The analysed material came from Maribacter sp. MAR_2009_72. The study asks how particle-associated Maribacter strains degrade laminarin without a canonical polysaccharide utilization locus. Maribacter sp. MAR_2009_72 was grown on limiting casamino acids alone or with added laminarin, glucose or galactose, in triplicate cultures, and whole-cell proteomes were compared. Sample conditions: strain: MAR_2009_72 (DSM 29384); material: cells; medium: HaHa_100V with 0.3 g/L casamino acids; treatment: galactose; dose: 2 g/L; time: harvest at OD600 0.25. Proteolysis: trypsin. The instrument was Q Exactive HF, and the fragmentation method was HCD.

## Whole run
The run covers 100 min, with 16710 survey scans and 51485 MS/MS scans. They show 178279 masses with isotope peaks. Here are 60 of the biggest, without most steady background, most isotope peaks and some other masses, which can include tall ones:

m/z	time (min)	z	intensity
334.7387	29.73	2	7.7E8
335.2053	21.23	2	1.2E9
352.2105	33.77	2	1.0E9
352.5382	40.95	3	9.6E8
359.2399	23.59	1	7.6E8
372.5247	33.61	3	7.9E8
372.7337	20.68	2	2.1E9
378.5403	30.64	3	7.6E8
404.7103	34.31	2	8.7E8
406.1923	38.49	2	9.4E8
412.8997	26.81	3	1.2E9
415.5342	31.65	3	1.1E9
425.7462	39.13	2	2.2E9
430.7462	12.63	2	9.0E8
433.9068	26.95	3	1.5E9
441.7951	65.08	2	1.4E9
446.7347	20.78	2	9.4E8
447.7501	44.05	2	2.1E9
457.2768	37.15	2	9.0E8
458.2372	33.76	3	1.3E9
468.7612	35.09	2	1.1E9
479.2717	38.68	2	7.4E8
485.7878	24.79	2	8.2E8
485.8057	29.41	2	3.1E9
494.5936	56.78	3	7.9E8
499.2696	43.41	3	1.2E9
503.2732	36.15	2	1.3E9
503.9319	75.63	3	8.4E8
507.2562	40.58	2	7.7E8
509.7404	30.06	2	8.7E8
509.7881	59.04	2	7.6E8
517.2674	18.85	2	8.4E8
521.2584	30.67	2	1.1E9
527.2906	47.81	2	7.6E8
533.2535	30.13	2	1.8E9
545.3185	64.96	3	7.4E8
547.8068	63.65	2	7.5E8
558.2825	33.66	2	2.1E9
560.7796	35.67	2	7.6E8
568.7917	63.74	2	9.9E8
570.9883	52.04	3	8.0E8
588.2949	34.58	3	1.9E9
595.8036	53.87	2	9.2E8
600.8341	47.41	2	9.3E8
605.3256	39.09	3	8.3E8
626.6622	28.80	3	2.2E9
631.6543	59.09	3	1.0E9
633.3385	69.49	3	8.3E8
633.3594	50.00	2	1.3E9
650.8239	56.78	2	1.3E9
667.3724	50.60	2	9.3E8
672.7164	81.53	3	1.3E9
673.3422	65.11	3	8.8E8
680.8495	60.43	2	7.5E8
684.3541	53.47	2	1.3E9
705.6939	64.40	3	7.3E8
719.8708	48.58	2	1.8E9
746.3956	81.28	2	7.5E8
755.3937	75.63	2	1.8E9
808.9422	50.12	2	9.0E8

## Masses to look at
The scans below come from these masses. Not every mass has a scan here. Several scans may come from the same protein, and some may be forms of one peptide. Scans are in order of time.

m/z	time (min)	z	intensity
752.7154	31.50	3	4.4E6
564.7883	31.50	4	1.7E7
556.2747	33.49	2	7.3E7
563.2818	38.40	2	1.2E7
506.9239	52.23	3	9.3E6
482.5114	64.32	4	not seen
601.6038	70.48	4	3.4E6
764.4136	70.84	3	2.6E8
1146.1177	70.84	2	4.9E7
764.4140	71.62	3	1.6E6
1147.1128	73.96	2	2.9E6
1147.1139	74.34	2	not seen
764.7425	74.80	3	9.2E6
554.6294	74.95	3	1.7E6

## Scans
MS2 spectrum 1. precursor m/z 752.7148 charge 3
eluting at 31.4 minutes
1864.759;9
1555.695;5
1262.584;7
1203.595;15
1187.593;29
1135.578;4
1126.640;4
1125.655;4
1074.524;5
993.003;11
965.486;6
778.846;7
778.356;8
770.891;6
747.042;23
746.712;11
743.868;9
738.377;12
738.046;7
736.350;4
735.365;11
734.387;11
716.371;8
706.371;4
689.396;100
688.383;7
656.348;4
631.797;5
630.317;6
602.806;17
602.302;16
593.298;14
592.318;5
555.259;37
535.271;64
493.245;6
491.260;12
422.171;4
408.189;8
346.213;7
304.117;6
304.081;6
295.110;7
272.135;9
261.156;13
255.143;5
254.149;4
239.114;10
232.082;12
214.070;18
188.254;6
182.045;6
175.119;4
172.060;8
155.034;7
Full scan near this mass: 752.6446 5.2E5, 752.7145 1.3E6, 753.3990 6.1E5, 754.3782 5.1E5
Best candidate: RDRPQSITDLQTEQATGSPR (prob. 0.90)
Annotation: 175.119 [y1], 255.143 [y2-NH3], 272.135 [b2], 535.271 [b9++], 706.371 [b12++], 716.371 [y7], 746.712 [parent-H2O+++], 747.042 [parent-NH3+++], 770.891 [b13++], 993.003 [b18++], 1074.524 [y10], 1187.593 [y11]

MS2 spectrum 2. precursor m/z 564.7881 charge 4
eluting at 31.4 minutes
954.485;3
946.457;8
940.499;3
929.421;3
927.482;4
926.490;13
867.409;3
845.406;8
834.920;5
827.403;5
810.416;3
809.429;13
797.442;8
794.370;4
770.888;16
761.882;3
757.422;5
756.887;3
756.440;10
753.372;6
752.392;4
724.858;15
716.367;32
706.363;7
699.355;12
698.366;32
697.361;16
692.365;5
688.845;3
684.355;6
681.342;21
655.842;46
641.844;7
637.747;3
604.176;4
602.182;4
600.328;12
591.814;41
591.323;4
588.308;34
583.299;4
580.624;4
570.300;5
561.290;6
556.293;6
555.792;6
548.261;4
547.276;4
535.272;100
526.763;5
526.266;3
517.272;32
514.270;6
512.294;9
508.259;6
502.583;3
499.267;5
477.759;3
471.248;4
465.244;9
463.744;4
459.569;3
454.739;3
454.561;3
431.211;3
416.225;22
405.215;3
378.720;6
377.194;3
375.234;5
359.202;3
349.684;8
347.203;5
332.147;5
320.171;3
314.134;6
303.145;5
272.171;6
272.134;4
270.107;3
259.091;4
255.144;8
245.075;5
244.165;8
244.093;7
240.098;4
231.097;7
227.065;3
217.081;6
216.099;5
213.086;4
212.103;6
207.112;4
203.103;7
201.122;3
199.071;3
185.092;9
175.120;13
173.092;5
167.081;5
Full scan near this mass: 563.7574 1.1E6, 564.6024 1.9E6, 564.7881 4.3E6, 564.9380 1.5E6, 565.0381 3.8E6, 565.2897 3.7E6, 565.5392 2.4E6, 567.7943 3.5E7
The same neutral mass as scan 1, at another charge and at about the same time. Recurring here: that scan's b2, b9++, b12++, b13++, y1 and y7.
Best candidate: RDRPQSITDLQTEQATGSPR (prob. 0.99)
Annotation: 167.081 [int SP-H2O], 173.092 [int AT], 175.120 [y1], 185.092 [int SP], 199.071 [int TD-H2O], 201.122 [int SI], 203.103 [int TE-CO], 213.086 [int TE-H2O], 216.099 [int QS], 217.081 [int TD], 231.097 [int TE], 255.144 [y2-NH3], 272.134 [b2], 272.171 [y2], 349.684 [y7-H2O++], 359.202 [y3], 416.225 [y4], 471.248 [b12+++], 477.759 [b8++], 499.267 [y5-H2O], 508.259 [b4-NH3], 517.272 [y5], 526.266 [b9-H2O++], 526.763 [b9-NH3++], 535.272 [b9++], 570.300 [y6-H2O], 580.624 [b15+++], 583.299 [b10-NH3++], 588.308 [y6], 591.814 [b10++], 655.842 [b11++], 697.361 [b12-H2O++], 706.363 [b12++], 716.367 [y7], 761.882 [b13-H2O++], 770.888 [b13++], 827.403 [y8-H2O], 834.920 [b14++], 845.406 [y8], 929.421 [y9-NH3], 946.457 [y9]

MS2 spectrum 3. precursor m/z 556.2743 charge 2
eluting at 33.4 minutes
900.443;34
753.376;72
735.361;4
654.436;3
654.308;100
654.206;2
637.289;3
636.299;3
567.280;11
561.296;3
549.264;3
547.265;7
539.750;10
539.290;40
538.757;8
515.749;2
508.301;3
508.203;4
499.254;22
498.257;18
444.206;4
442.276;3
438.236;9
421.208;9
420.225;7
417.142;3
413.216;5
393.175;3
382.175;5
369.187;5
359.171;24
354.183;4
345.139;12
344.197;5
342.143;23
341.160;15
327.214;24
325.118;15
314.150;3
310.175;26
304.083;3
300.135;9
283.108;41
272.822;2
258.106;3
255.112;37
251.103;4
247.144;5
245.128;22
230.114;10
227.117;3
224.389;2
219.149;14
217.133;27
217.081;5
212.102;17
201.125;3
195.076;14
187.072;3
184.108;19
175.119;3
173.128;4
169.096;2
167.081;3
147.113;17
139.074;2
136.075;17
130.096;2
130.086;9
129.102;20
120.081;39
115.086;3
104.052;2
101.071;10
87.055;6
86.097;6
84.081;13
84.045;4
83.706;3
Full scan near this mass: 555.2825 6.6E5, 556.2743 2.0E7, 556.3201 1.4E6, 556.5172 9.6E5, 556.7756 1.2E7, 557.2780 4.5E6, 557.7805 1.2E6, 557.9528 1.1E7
Best candidate: NPFVSEQYK (prob. 0.99)
Annotation: 84.045 [immonium E-H2O], 84.081 [immonium K-NH3], 87.055 [a1], 101.071 [immonium Q], 120.081 [immonium F], 129.102 [y1-H2O], 130.086 [y1-NH3], 136.075 [immonium Y], 147.113 [y1], 184.108 [a2], 195.076 [b2-NH3], 212.102 [b2], 217.081 [int SE], 217.133 [int PF-CO], 219.149 [int FV-CO], 230.114 [int EQ-CO], 245.128 [int PF], 247.144 [int FV], 258.106 [int EQ], 310.175 [y2], 341.160 [b3-H2O], 342.143 [b3-NH3], 344.197 [int PFV], 345.139 [int SEQ], 359.171 [b3], 420.225 [y3-H2O], 421.208 [y3-NH3], 438.236 [y3], 444.206 [int VSEQ], 499.254 [y8++], 508.203 [int SEQY], 547.265 [parent-H2O++], 549.264 [y4-H2O], 567.280 [y4], 636.299 [y5-H2O], 637.289 [y5-NH3], 654.308 [y5], 735.361 [y6-H2O], 753.376 [y6], 900.443 [y7]

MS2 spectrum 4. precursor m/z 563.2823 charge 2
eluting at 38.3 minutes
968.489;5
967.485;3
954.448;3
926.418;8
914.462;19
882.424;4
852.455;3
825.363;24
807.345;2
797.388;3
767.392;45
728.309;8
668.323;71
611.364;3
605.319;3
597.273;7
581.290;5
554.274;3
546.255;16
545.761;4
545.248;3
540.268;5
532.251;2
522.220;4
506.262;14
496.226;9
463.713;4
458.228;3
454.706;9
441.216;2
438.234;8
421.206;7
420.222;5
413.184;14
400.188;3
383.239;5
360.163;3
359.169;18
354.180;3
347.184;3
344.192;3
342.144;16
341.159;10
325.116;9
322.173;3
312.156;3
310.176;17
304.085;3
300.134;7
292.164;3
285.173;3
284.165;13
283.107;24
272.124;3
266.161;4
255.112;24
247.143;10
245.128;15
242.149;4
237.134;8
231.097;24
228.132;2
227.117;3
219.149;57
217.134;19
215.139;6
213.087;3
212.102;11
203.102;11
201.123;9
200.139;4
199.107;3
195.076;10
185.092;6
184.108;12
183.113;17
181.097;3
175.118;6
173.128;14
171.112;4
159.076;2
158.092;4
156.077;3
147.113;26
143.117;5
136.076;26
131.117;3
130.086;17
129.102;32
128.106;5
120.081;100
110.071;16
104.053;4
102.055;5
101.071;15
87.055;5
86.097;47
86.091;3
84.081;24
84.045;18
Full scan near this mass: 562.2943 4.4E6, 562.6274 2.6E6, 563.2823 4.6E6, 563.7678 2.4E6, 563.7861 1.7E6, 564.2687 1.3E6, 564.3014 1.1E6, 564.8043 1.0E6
Relative to scan 3, the neutral mass is about 14.02 Da heavier. Shared peaks include that scan's b2, b3, y1, y2 and y3. Moved by the same mass, divided by the ion's charge: scan 3's y4 to 581.290, y5 to 668.323, y6 to 767.392, y7 to 914.462, y8++ to 506.262.
Best candidate: NPFVSE[+14.0157]QYK (prob. 0.90)
Annotation: 84.045 [immonium Q-NH3], 84.081 [immonium K-NH3], 87.055 [a1], 101.071 [immonium Q], 120.081 [immonium F], 129.102 [y1-H2O], 130.086 [y1-NH3], 136.076 [immonium Y], 147.113 [y1], 184.108 [a2], 195.076 [b2-NH3], 212.102 [b2], 292.164 [y2-H2O], 310.176 [y2], 341.159 [b3-H2O], 342.144 [b3-NH3], 359.169 [b3], 420.222 [y3-H2O], 421.206 [y3-NH3], 438.234 [y3], 441.216 [b4-NH3], 506.262 [y8++], 522.220 [int SE[+14.0157]QY], 554.274 [parent-H2O++], 581.290 [y4], 668.323 [y5], 767.392 [y6], 914.462 [y7]

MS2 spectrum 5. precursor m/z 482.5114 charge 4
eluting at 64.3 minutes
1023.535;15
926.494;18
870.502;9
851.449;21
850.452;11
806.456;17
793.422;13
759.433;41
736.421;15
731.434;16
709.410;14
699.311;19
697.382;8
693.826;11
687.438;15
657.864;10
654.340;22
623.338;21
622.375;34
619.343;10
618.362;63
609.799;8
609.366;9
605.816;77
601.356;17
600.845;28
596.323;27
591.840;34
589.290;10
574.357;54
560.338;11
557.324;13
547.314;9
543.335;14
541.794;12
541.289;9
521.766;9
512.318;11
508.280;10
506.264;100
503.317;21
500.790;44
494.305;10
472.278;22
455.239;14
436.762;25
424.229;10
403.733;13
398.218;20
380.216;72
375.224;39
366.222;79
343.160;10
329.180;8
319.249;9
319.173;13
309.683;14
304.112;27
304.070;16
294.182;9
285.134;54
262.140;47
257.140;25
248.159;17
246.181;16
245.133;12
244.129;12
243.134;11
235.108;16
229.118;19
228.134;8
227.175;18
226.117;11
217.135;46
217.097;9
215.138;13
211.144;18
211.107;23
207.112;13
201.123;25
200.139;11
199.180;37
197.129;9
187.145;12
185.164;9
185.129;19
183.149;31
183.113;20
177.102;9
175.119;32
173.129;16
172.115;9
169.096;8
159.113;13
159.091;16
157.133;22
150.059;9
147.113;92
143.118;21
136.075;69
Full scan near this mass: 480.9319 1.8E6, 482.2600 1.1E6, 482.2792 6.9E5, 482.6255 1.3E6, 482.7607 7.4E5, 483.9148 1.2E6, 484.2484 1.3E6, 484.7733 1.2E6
Best candidate: HFIGEDIRLEPIMLDK selected as M+1 (prob. 0.99)
Annotation: 147.113 [y1], 244.129 [y2-H2O], 257.140 [a2], 262.140 [y2], 285.134 [b2], 375.224 [y3], 398.218 [b3], 455.239 [b4], 506.264 [y4], 512.318 [int IRLE], 541.289 [b9++], 541.794 [b9++ M+1], 605.816 [b10++], 619.343 [y5], 654.340 [b11++], 699.311 [b6]

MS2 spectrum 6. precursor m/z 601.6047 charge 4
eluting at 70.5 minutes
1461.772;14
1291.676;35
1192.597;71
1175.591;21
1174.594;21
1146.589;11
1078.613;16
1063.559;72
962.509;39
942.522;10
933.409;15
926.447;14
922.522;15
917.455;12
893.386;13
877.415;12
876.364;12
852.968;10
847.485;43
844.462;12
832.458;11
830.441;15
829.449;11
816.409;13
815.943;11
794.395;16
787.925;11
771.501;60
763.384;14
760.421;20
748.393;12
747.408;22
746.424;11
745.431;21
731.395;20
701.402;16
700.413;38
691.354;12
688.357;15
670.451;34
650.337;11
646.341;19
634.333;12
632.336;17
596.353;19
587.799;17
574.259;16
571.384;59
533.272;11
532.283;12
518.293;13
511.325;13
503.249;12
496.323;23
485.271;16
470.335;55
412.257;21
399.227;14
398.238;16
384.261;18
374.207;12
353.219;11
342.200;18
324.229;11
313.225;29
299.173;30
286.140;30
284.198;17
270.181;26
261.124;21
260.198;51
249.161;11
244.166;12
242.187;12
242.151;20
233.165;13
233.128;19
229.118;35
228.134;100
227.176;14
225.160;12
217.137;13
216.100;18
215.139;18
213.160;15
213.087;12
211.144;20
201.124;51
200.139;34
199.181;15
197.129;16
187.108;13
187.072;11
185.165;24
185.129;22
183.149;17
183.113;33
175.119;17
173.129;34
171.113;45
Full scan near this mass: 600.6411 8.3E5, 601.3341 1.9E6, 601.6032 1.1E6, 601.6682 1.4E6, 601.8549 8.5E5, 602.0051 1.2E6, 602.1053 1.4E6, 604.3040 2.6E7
Best candidate: NLKEFLSKPYLEGLTVTPIIK (prob. 0.99)
Annotation: 200.139 [a2], 228.134 [b2], 242.187 [y2-H2O], 260.198 [y2], 324.229 [int PII], 374.207 [int PYL], 399.227 [int TVTP], 470.335 [y4], 485.271 [b4], 503.249 [int PYLE], 571.384 [y5], 632.336 [b5], 670.451 [y6], 745.431 [b6], 760.421 [b13++], 771.501 [y7], 832.458 [b7]
Another precursor seems to contribute: VGAIGLVETDFGFHVIK, charge 3, m/z 601.33; its peaks: 398.238 [b5], 496.323 [y4], 511.325 [b6], 700.413 [y6], 847.485 [y7], 962.509 [y8], 1063.559 [y9], 1192.597 [y10], 1291.676 [y11], 1461.772 [y13]

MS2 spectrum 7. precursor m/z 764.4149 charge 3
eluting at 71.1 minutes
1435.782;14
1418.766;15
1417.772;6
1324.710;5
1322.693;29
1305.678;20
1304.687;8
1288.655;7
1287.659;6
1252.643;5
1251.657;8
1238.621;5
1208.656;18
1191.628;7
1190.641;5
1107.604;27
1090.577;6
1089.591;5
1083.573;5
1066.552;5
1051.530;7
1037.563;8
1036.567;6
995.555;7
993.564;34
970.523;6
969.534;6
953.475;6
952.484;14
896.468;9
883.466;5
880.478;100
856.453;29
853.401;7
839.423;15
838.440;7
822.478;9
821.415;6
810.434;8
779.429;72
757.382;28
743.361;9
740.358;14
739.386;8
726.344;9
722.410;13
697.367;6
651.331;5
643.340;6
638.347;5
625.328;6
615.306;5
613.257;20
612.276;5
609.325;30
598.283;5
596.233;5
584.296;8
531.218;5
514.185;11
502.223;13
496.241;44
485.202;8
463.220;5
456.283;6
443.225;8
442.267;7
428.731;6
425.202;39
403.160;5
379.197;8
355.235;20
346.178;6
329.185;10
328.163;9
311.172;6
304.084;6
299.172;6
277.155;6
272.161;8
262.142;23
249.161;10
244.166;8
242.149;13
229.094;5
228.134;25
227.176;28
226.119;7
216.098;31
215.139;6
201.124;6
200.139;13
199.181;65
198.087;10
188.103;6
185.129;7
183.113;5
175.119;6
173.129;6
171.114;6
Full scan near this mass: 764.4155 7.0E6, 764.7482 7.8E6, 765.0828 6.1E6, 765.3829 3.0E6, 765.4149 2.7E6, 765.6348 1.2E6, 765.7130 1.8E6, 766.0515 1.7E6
Best candidate: LLQSSNNVLNTNLTGLLAYDK (prob. 0.99)
Annotation: 171.114 [int GL], 185.129 [int LA], 188.103 [int QS-CO], 198.087 [int QS-H2O], 199.181 [a2], 200.139 [int LN-CO], 215.139 [int LT], 216.098 [int QS], 227.176 [b2], 228.134 [int LN], 229.094 [int NN], 242.149 [int LQ], 262.142 [y2], 272.161 [int LTG], 311.172 [int LQS-H2O], 328.163 [int NNV], 329.185 [int LQS], 355.235 [b3], 403.160 [int SSNN], 425.202 [y3], 442.267 [b4], 443.225 [int LNTN], 463.220 [int LAYD], 496.241 [y4], 609.325 [y5], 625.328 [b6-H2O], 643.340 [b6], 722.410 [y6], 740.358 [b7-NH3], 757.382 [b7], 779.429 [y7], 838.440 [b8-H2O], 839.423 [b8-NH3], 856.453 [b8], 880.478 [y8], 969.534 [b9], 993.564 [y9], 1066.552 [b10-NH3], 1083.573 [b10], 1090.577 [y10-NH3], 1107.604 [y10], 1190.641 [y11-H2O], 1191.628 [y11-NH3], 1208.656 [y11], 1304.687 [y12-H2O], 1305.678 [y12-NH3], 1322.693 [y12], 1417.772 [y13-H2O], 1418.766 [y13-NH3], 1435.782 [y13]

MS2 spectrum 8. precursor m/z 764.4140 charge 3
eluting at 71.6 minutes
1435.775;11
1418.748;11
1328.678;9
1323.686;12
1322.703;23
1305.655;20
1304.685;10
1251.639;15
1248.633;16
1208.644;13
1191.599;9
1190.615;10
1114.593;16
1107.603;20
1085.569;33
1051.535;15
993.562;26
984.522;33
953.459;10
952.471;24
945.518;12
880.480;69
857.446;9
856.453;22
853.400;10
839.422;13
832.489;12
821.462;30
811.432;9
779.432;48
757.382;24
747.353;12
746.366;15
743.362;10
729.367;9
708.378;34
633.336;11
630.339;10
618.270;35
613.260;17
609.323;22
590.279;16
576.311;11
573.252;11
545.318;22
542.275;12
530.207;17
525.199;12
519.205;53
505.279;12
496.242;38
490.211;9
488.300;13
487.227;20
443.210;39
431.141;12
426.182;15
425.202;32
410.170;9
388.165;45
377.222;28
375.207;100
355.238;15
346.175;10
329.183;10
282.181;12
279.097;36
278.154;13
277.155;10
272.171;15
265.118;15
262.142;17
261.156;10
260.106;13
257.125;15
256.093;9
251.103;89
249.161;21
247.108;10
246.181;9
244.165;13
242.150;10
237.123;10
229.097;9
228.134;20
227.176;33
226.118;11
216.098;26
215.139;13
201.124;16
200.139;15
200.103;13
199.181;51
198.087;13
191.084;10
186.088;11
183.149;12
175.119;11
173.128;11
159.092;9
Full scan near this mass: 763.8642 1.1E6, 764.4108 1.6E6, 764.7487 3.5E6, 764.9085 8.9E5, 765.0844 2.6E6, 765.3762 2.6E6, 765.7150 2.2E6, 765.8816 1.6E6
Same precursor as scan 7. Recurring here: that scan's y5, y7, y8, y9, y10, y11, y12 and y13.
Best candidate: LLQSSNNVLNTNLTGLLAYDK (prob. 0.99)
Annotation: 199.181 [a2], 227.176 [b2], 262.142 [y2], 329.183 [int LQS], 355.238 [b3], 425.202 [y3], 496.242 [y4], 609.323 [y5], 757.382 [b7], 779.432 [y7], 839.422 [b8-NH3], 856.453 [b8], 880.480 [y8], 993.562 [y9], 1107.603 [y10], 1208.644 [y11], 1304.685 [y12-H2O], 1305.655 [y12-NH3], 1322.703 [y12], 1418.748 [y13-NH3], 1435.775 [y13]
Another precursor seems to contribute: DYYTYLYGLPMK, charge 2, m/z 763.87; its peaks: 278.154 [y2], 279.097 [b2], 375.207 [y3], 708.378 [y6], 821.462 [y7], 984.522 [y8], 1085.569 [y9], 1248.633 [y10]

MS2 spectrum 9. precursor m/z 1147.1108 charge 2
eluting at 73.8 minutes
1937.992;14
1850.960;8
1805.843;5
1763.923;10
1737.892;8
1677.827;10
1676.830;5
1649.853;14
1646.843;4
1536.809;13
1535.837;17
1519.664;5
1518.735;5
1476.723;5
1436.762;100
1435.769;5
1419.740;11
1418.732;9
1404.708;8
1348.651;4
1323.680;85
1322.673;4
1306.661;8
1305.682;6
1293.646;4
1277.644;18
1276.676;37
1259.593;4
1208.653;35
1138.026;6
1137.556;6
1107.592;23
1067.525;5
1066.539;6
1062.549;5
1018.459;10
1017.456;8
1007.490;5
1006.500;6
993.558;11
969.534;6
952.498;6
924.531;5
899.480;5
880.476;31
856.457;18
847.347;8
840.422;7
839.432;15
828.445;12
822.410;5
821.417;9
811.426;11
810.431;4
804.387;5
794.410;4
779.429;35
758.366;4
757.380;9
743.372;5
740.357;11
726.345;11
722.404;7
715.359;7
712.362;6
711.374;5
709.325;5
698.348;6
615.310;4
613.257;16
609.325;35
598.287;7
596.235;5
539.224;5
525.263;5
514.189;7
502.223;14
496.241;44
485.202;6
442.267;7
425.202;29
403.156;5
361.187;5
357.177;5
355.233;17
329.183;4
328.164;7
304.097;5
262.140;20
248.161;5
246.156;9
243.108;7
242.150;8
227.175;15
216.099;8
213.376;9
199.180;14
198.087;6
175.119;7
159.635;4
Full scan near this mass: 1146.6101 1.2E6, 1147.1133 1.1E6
Best candidate: LLQSSNNVLN[+0.9840]TNLTGLLAYDK selected as M+1 (prob. 0.90)
Annotation: 198.087 [int QS-H2O], 199.180 [a2], 216.099 [int QS], 227.175 [b2], 242.150 [int LQ], 262.140 [y2], 328.164 [int NNV], 329.183 [int LQS], 355.233 [b3], 403.156 [int SSNN], 425.202 [y3], 442.267 [b4], 496.241 [y4], 609.325 [y5], 722.404 [y6], 740.357 [b7-NH3], 757.380 [b7], 779.429 [y7], 839.432 [b8-NH3], 856.457 [b8], 880.476 [y8], 952.498 [b9-NH3], 969.534 [b9], 993.558 [y9], 1066.539 [b10-H2O], 1067.525 [b10-NH3], 1107.592 [y10], 1208.653 [y11], 1305.682 [y12-H2O], 1306.661 [y12-NH3], 1323.680 [y12], 1418.732 [y13-H2O], 1419.740 [y13-NH3], 1436.762 [y13], 1535.837 [y14], 1649.853 [y15], 1763.923 [y16], 1850.960 [y17], 1937.992 [y18]

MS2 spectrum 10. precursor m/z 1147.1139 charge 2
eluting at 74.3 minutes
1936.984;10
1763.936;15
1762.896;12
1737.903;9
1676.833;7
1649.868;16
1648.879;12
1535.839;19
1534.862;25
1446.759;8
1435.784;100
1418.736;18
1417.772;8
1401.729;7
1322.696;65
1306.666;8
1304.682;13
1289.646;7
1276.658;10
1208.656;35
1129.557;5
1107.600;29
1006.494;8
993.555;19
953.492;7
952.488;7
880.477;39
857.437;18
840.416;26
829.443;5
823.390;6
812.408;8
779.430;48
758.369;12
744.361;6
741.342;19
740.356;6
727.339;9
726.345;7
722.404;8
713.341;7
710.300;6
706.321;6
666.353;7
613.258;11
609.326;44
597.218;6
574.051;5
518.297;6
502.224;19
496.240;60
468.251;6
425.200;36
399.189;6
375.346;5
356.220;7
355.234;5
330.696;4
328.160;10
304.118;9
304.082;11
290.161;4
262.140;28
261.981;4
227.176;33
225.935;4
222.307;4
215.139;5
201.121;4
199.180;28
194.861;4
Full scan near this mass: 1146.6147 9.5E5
Best candidate: LLQSSN[+0.9840]NVLNTNLTGLLAYDK selected as M+1 (prob. 0.45); LLQSSNN[+0.9840]VLNTNLTGLLAYDK selected as M+1 (prob. 0.30); LLQ[+0.9840]SSNNVLNTNLTGLLAYDK selected as M+1 (prob. 0.15)
Annotation (first sequence): 199.180 [a2], 215.139 [int LT], 227.176 [b2], 262.140 [y2], 355.234 [b3], 425.200 [y3], 496.240 [y4], 609.326 [y5], 722.404 [y6], 740.356 [b7-H2O], 741.342 [b7-NH3], 758.369 [b7], 779.430 [y7], 829.443 [a8], 840.416 [b8-NH3], 857.437 [b8], 880.477 [y8], 953.492 [b9-NH3], 993.555 [y9], 1107.600 [y10], 1208.656 [y11], 1304.682 [y12-H2O], 1322.696 [y12], 1417.772 [y13-H2O], 1418.736 [y13-NH3], 1435.784 [y13], 1534.862 [y14], 1648.879 [y15], 1763.936 [y16]

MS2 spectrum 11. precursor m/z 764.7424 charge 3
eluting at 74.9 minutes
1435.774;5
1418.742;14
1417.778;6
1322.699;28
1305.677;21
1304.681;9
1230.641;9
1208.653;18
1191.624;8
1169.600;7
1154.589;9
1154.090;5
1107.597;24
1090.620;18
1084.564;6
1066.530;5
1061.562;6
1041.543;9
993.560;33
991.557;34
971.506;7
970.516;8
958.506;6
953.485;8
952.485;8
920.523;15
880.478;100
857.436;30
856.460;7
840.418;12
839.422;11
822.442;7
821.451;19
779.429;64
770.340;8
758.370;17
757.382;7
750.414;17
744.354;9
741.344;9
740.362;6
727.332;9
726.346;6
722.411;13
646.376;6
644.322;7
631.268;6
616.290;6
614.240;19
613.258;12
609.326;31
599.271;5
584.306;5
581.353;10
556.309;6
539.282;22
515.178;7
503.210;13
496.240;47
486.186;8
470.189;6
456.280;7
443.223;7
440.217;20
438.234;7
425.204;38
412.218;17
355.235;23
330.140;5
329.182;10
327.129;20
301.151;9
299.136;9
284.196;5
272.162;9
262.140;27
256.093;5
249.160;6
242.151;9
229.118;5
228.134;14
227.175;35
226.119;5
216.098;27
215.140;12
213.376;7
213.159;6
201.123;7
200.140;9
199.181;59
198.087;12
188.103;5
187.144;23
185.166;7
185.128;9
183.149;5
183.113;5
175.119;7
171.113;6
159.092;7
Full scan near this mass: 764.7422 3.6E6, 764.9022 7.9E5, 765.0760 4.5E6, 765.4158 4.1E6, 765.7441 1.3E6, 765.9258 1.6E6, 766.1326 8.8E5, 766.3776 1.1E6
Against scan 7, this peptide measures about 0.98 Da heavier. Recurring here: that scan's y6, y7, y8, y9, y10, y11, y12 and y13. Shifted by that mass: scan 7's b6 to 644.322, b7 to 758.370, b8 to 857.436, b9 to 970.516, b10 to 1084.564.
Best candidate: LLQSSN[+0.9840]NVLNTNLTGLLAYDK (prob. 0.80); LLQSSNN[+0.9840]VLNTNLTGLLAYDK (prob. 0.15)
Annotation (first sequence): 171.113 [int GL], 185.128 [int LA], 185.166 [int VL-CO], 187.144 [int LT-CO], 188.103 [int QS-CO], 198.087 [int QS-H2O], 199.181 [a2], 200.140 [int LN-CO], 213.159 [int VL], 215.140 [int LT], 216.098 [int QS], 227.175 [b2], 228.134 [int LN], 242.151 [int LQ], 262.140 [y2], 272.162 [int LTG], 284.196 [int GLL], 329.182 [int LQS], 330.140 [int NTN], 355.235 [b3], 425.204 [y3], 443.223 [int LNTN], 496.240 [y4], 609.326 [y5], 644.322 [b6], 722.411 [y6], 740.362 [b7-H2O], 741.344 [b7-NH3], 758.370 [b7], 779.429 [y7], 839.422 [b8-H2O], 840.418 [b8-NH3], 857.436 [b8], 880.478 [y8], 953.485 [b9-NH3], 970.516 [b9], 993.560 [y9], 1084.564 [b10], 1107.597 [y10], 1191.624 [y11-NH3], 1208.653 [y11], 1304.681 [y12-H2O], 1305.677 [y12-NH3], 1322.699 [y12], 1417.778 [y13-H2O], 1418.742 [y13-NH3], 1435.774 [y13]

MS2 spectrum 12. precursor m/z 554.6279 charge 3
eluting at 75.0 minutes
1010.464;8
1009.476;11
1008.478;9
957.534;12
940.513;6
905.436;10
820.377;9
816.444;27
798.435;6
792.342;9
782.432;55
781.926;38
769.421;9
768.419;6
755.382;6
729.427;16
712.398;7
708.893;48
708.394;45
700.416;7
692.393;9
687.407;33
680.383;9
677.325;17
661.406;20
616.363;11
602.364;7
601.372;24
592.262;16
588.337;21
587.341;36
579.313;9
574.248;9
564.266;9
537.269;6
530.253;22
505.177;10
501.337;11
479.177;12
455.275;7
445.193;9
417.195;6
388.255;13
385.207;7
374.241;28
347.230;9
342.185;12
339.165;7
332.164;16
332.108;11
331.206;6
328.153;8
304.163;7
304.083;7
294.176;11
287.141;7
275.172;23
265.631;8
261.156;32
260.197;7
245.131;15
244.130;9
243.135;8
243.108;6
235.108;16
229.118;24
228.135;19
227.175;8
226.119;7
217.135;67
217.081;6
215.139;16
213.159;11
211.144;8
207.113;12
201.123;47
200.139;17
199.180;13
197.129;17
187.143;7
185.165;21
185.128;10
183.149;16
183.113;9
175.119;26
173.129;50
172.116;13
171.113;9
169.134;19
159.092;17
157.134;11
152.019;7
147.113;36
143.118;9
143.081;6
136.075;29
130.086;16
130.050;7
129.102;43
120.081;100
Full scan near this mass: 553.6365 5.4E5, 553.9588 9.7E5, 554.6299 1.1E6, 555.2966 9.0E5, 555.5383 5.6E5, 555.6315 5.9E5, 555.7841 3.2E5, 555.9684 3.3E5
Best candidate: SLMIGDNLEADILGAK selected as M+2 (prob. 0.98)
Annotation: 129.102 [y1-H2O], 130.086 [y1-NH3], 147.113 [y1], 173.129 [a2], 183.113 [b2-H2O], 200.139 [y2-H2O], 201.123 [b2], 275.172 [y3], 332.164 [b3], 388.255 [y4], 501.337 [y5], 616.363 [y6], 687.407 [y7], 798.435 [y8-H2O], 816.444 [y8]

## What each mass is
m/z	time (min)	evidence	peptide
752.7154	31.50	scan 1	RDRPQSITDLQTEQATGSPR
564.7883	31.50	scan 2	RDRPQSITDLQTEQATGSPR
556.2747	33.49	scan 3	NPFVSEQYK
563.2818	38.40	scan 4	NPFVSE[+14.0157]QYK
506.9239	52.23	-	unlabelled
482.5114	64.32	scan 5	HFIGEDIRLEPIMLDK selected as M+1
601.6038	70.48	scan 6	NLKEFLSKPYLEGLTVTPIIK
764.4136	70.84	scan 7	LLQSSNNVLNTNLTGLLAYDK
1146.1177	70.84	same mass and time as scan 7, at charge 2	LLQSSNNVLNTNLTGLLAYDK
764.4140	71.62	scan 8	LLQSSNNVLNTNLTGLLAYDK
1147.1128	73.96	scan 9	LLQSSNNVLN[+0.9840]TNLTGLLAYDK selected as M+1
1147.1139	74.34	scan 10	LLQSSN[+0.9840]NVLNTNLTGLLAYDK selected as M+1 (uncertain)
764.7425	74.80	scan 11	LLQSSN[+0.9840]NVLNTNLTGLLAYDK (site uncertain)
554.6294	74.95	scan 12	SLMIGDNLEADILGAK selected as M+2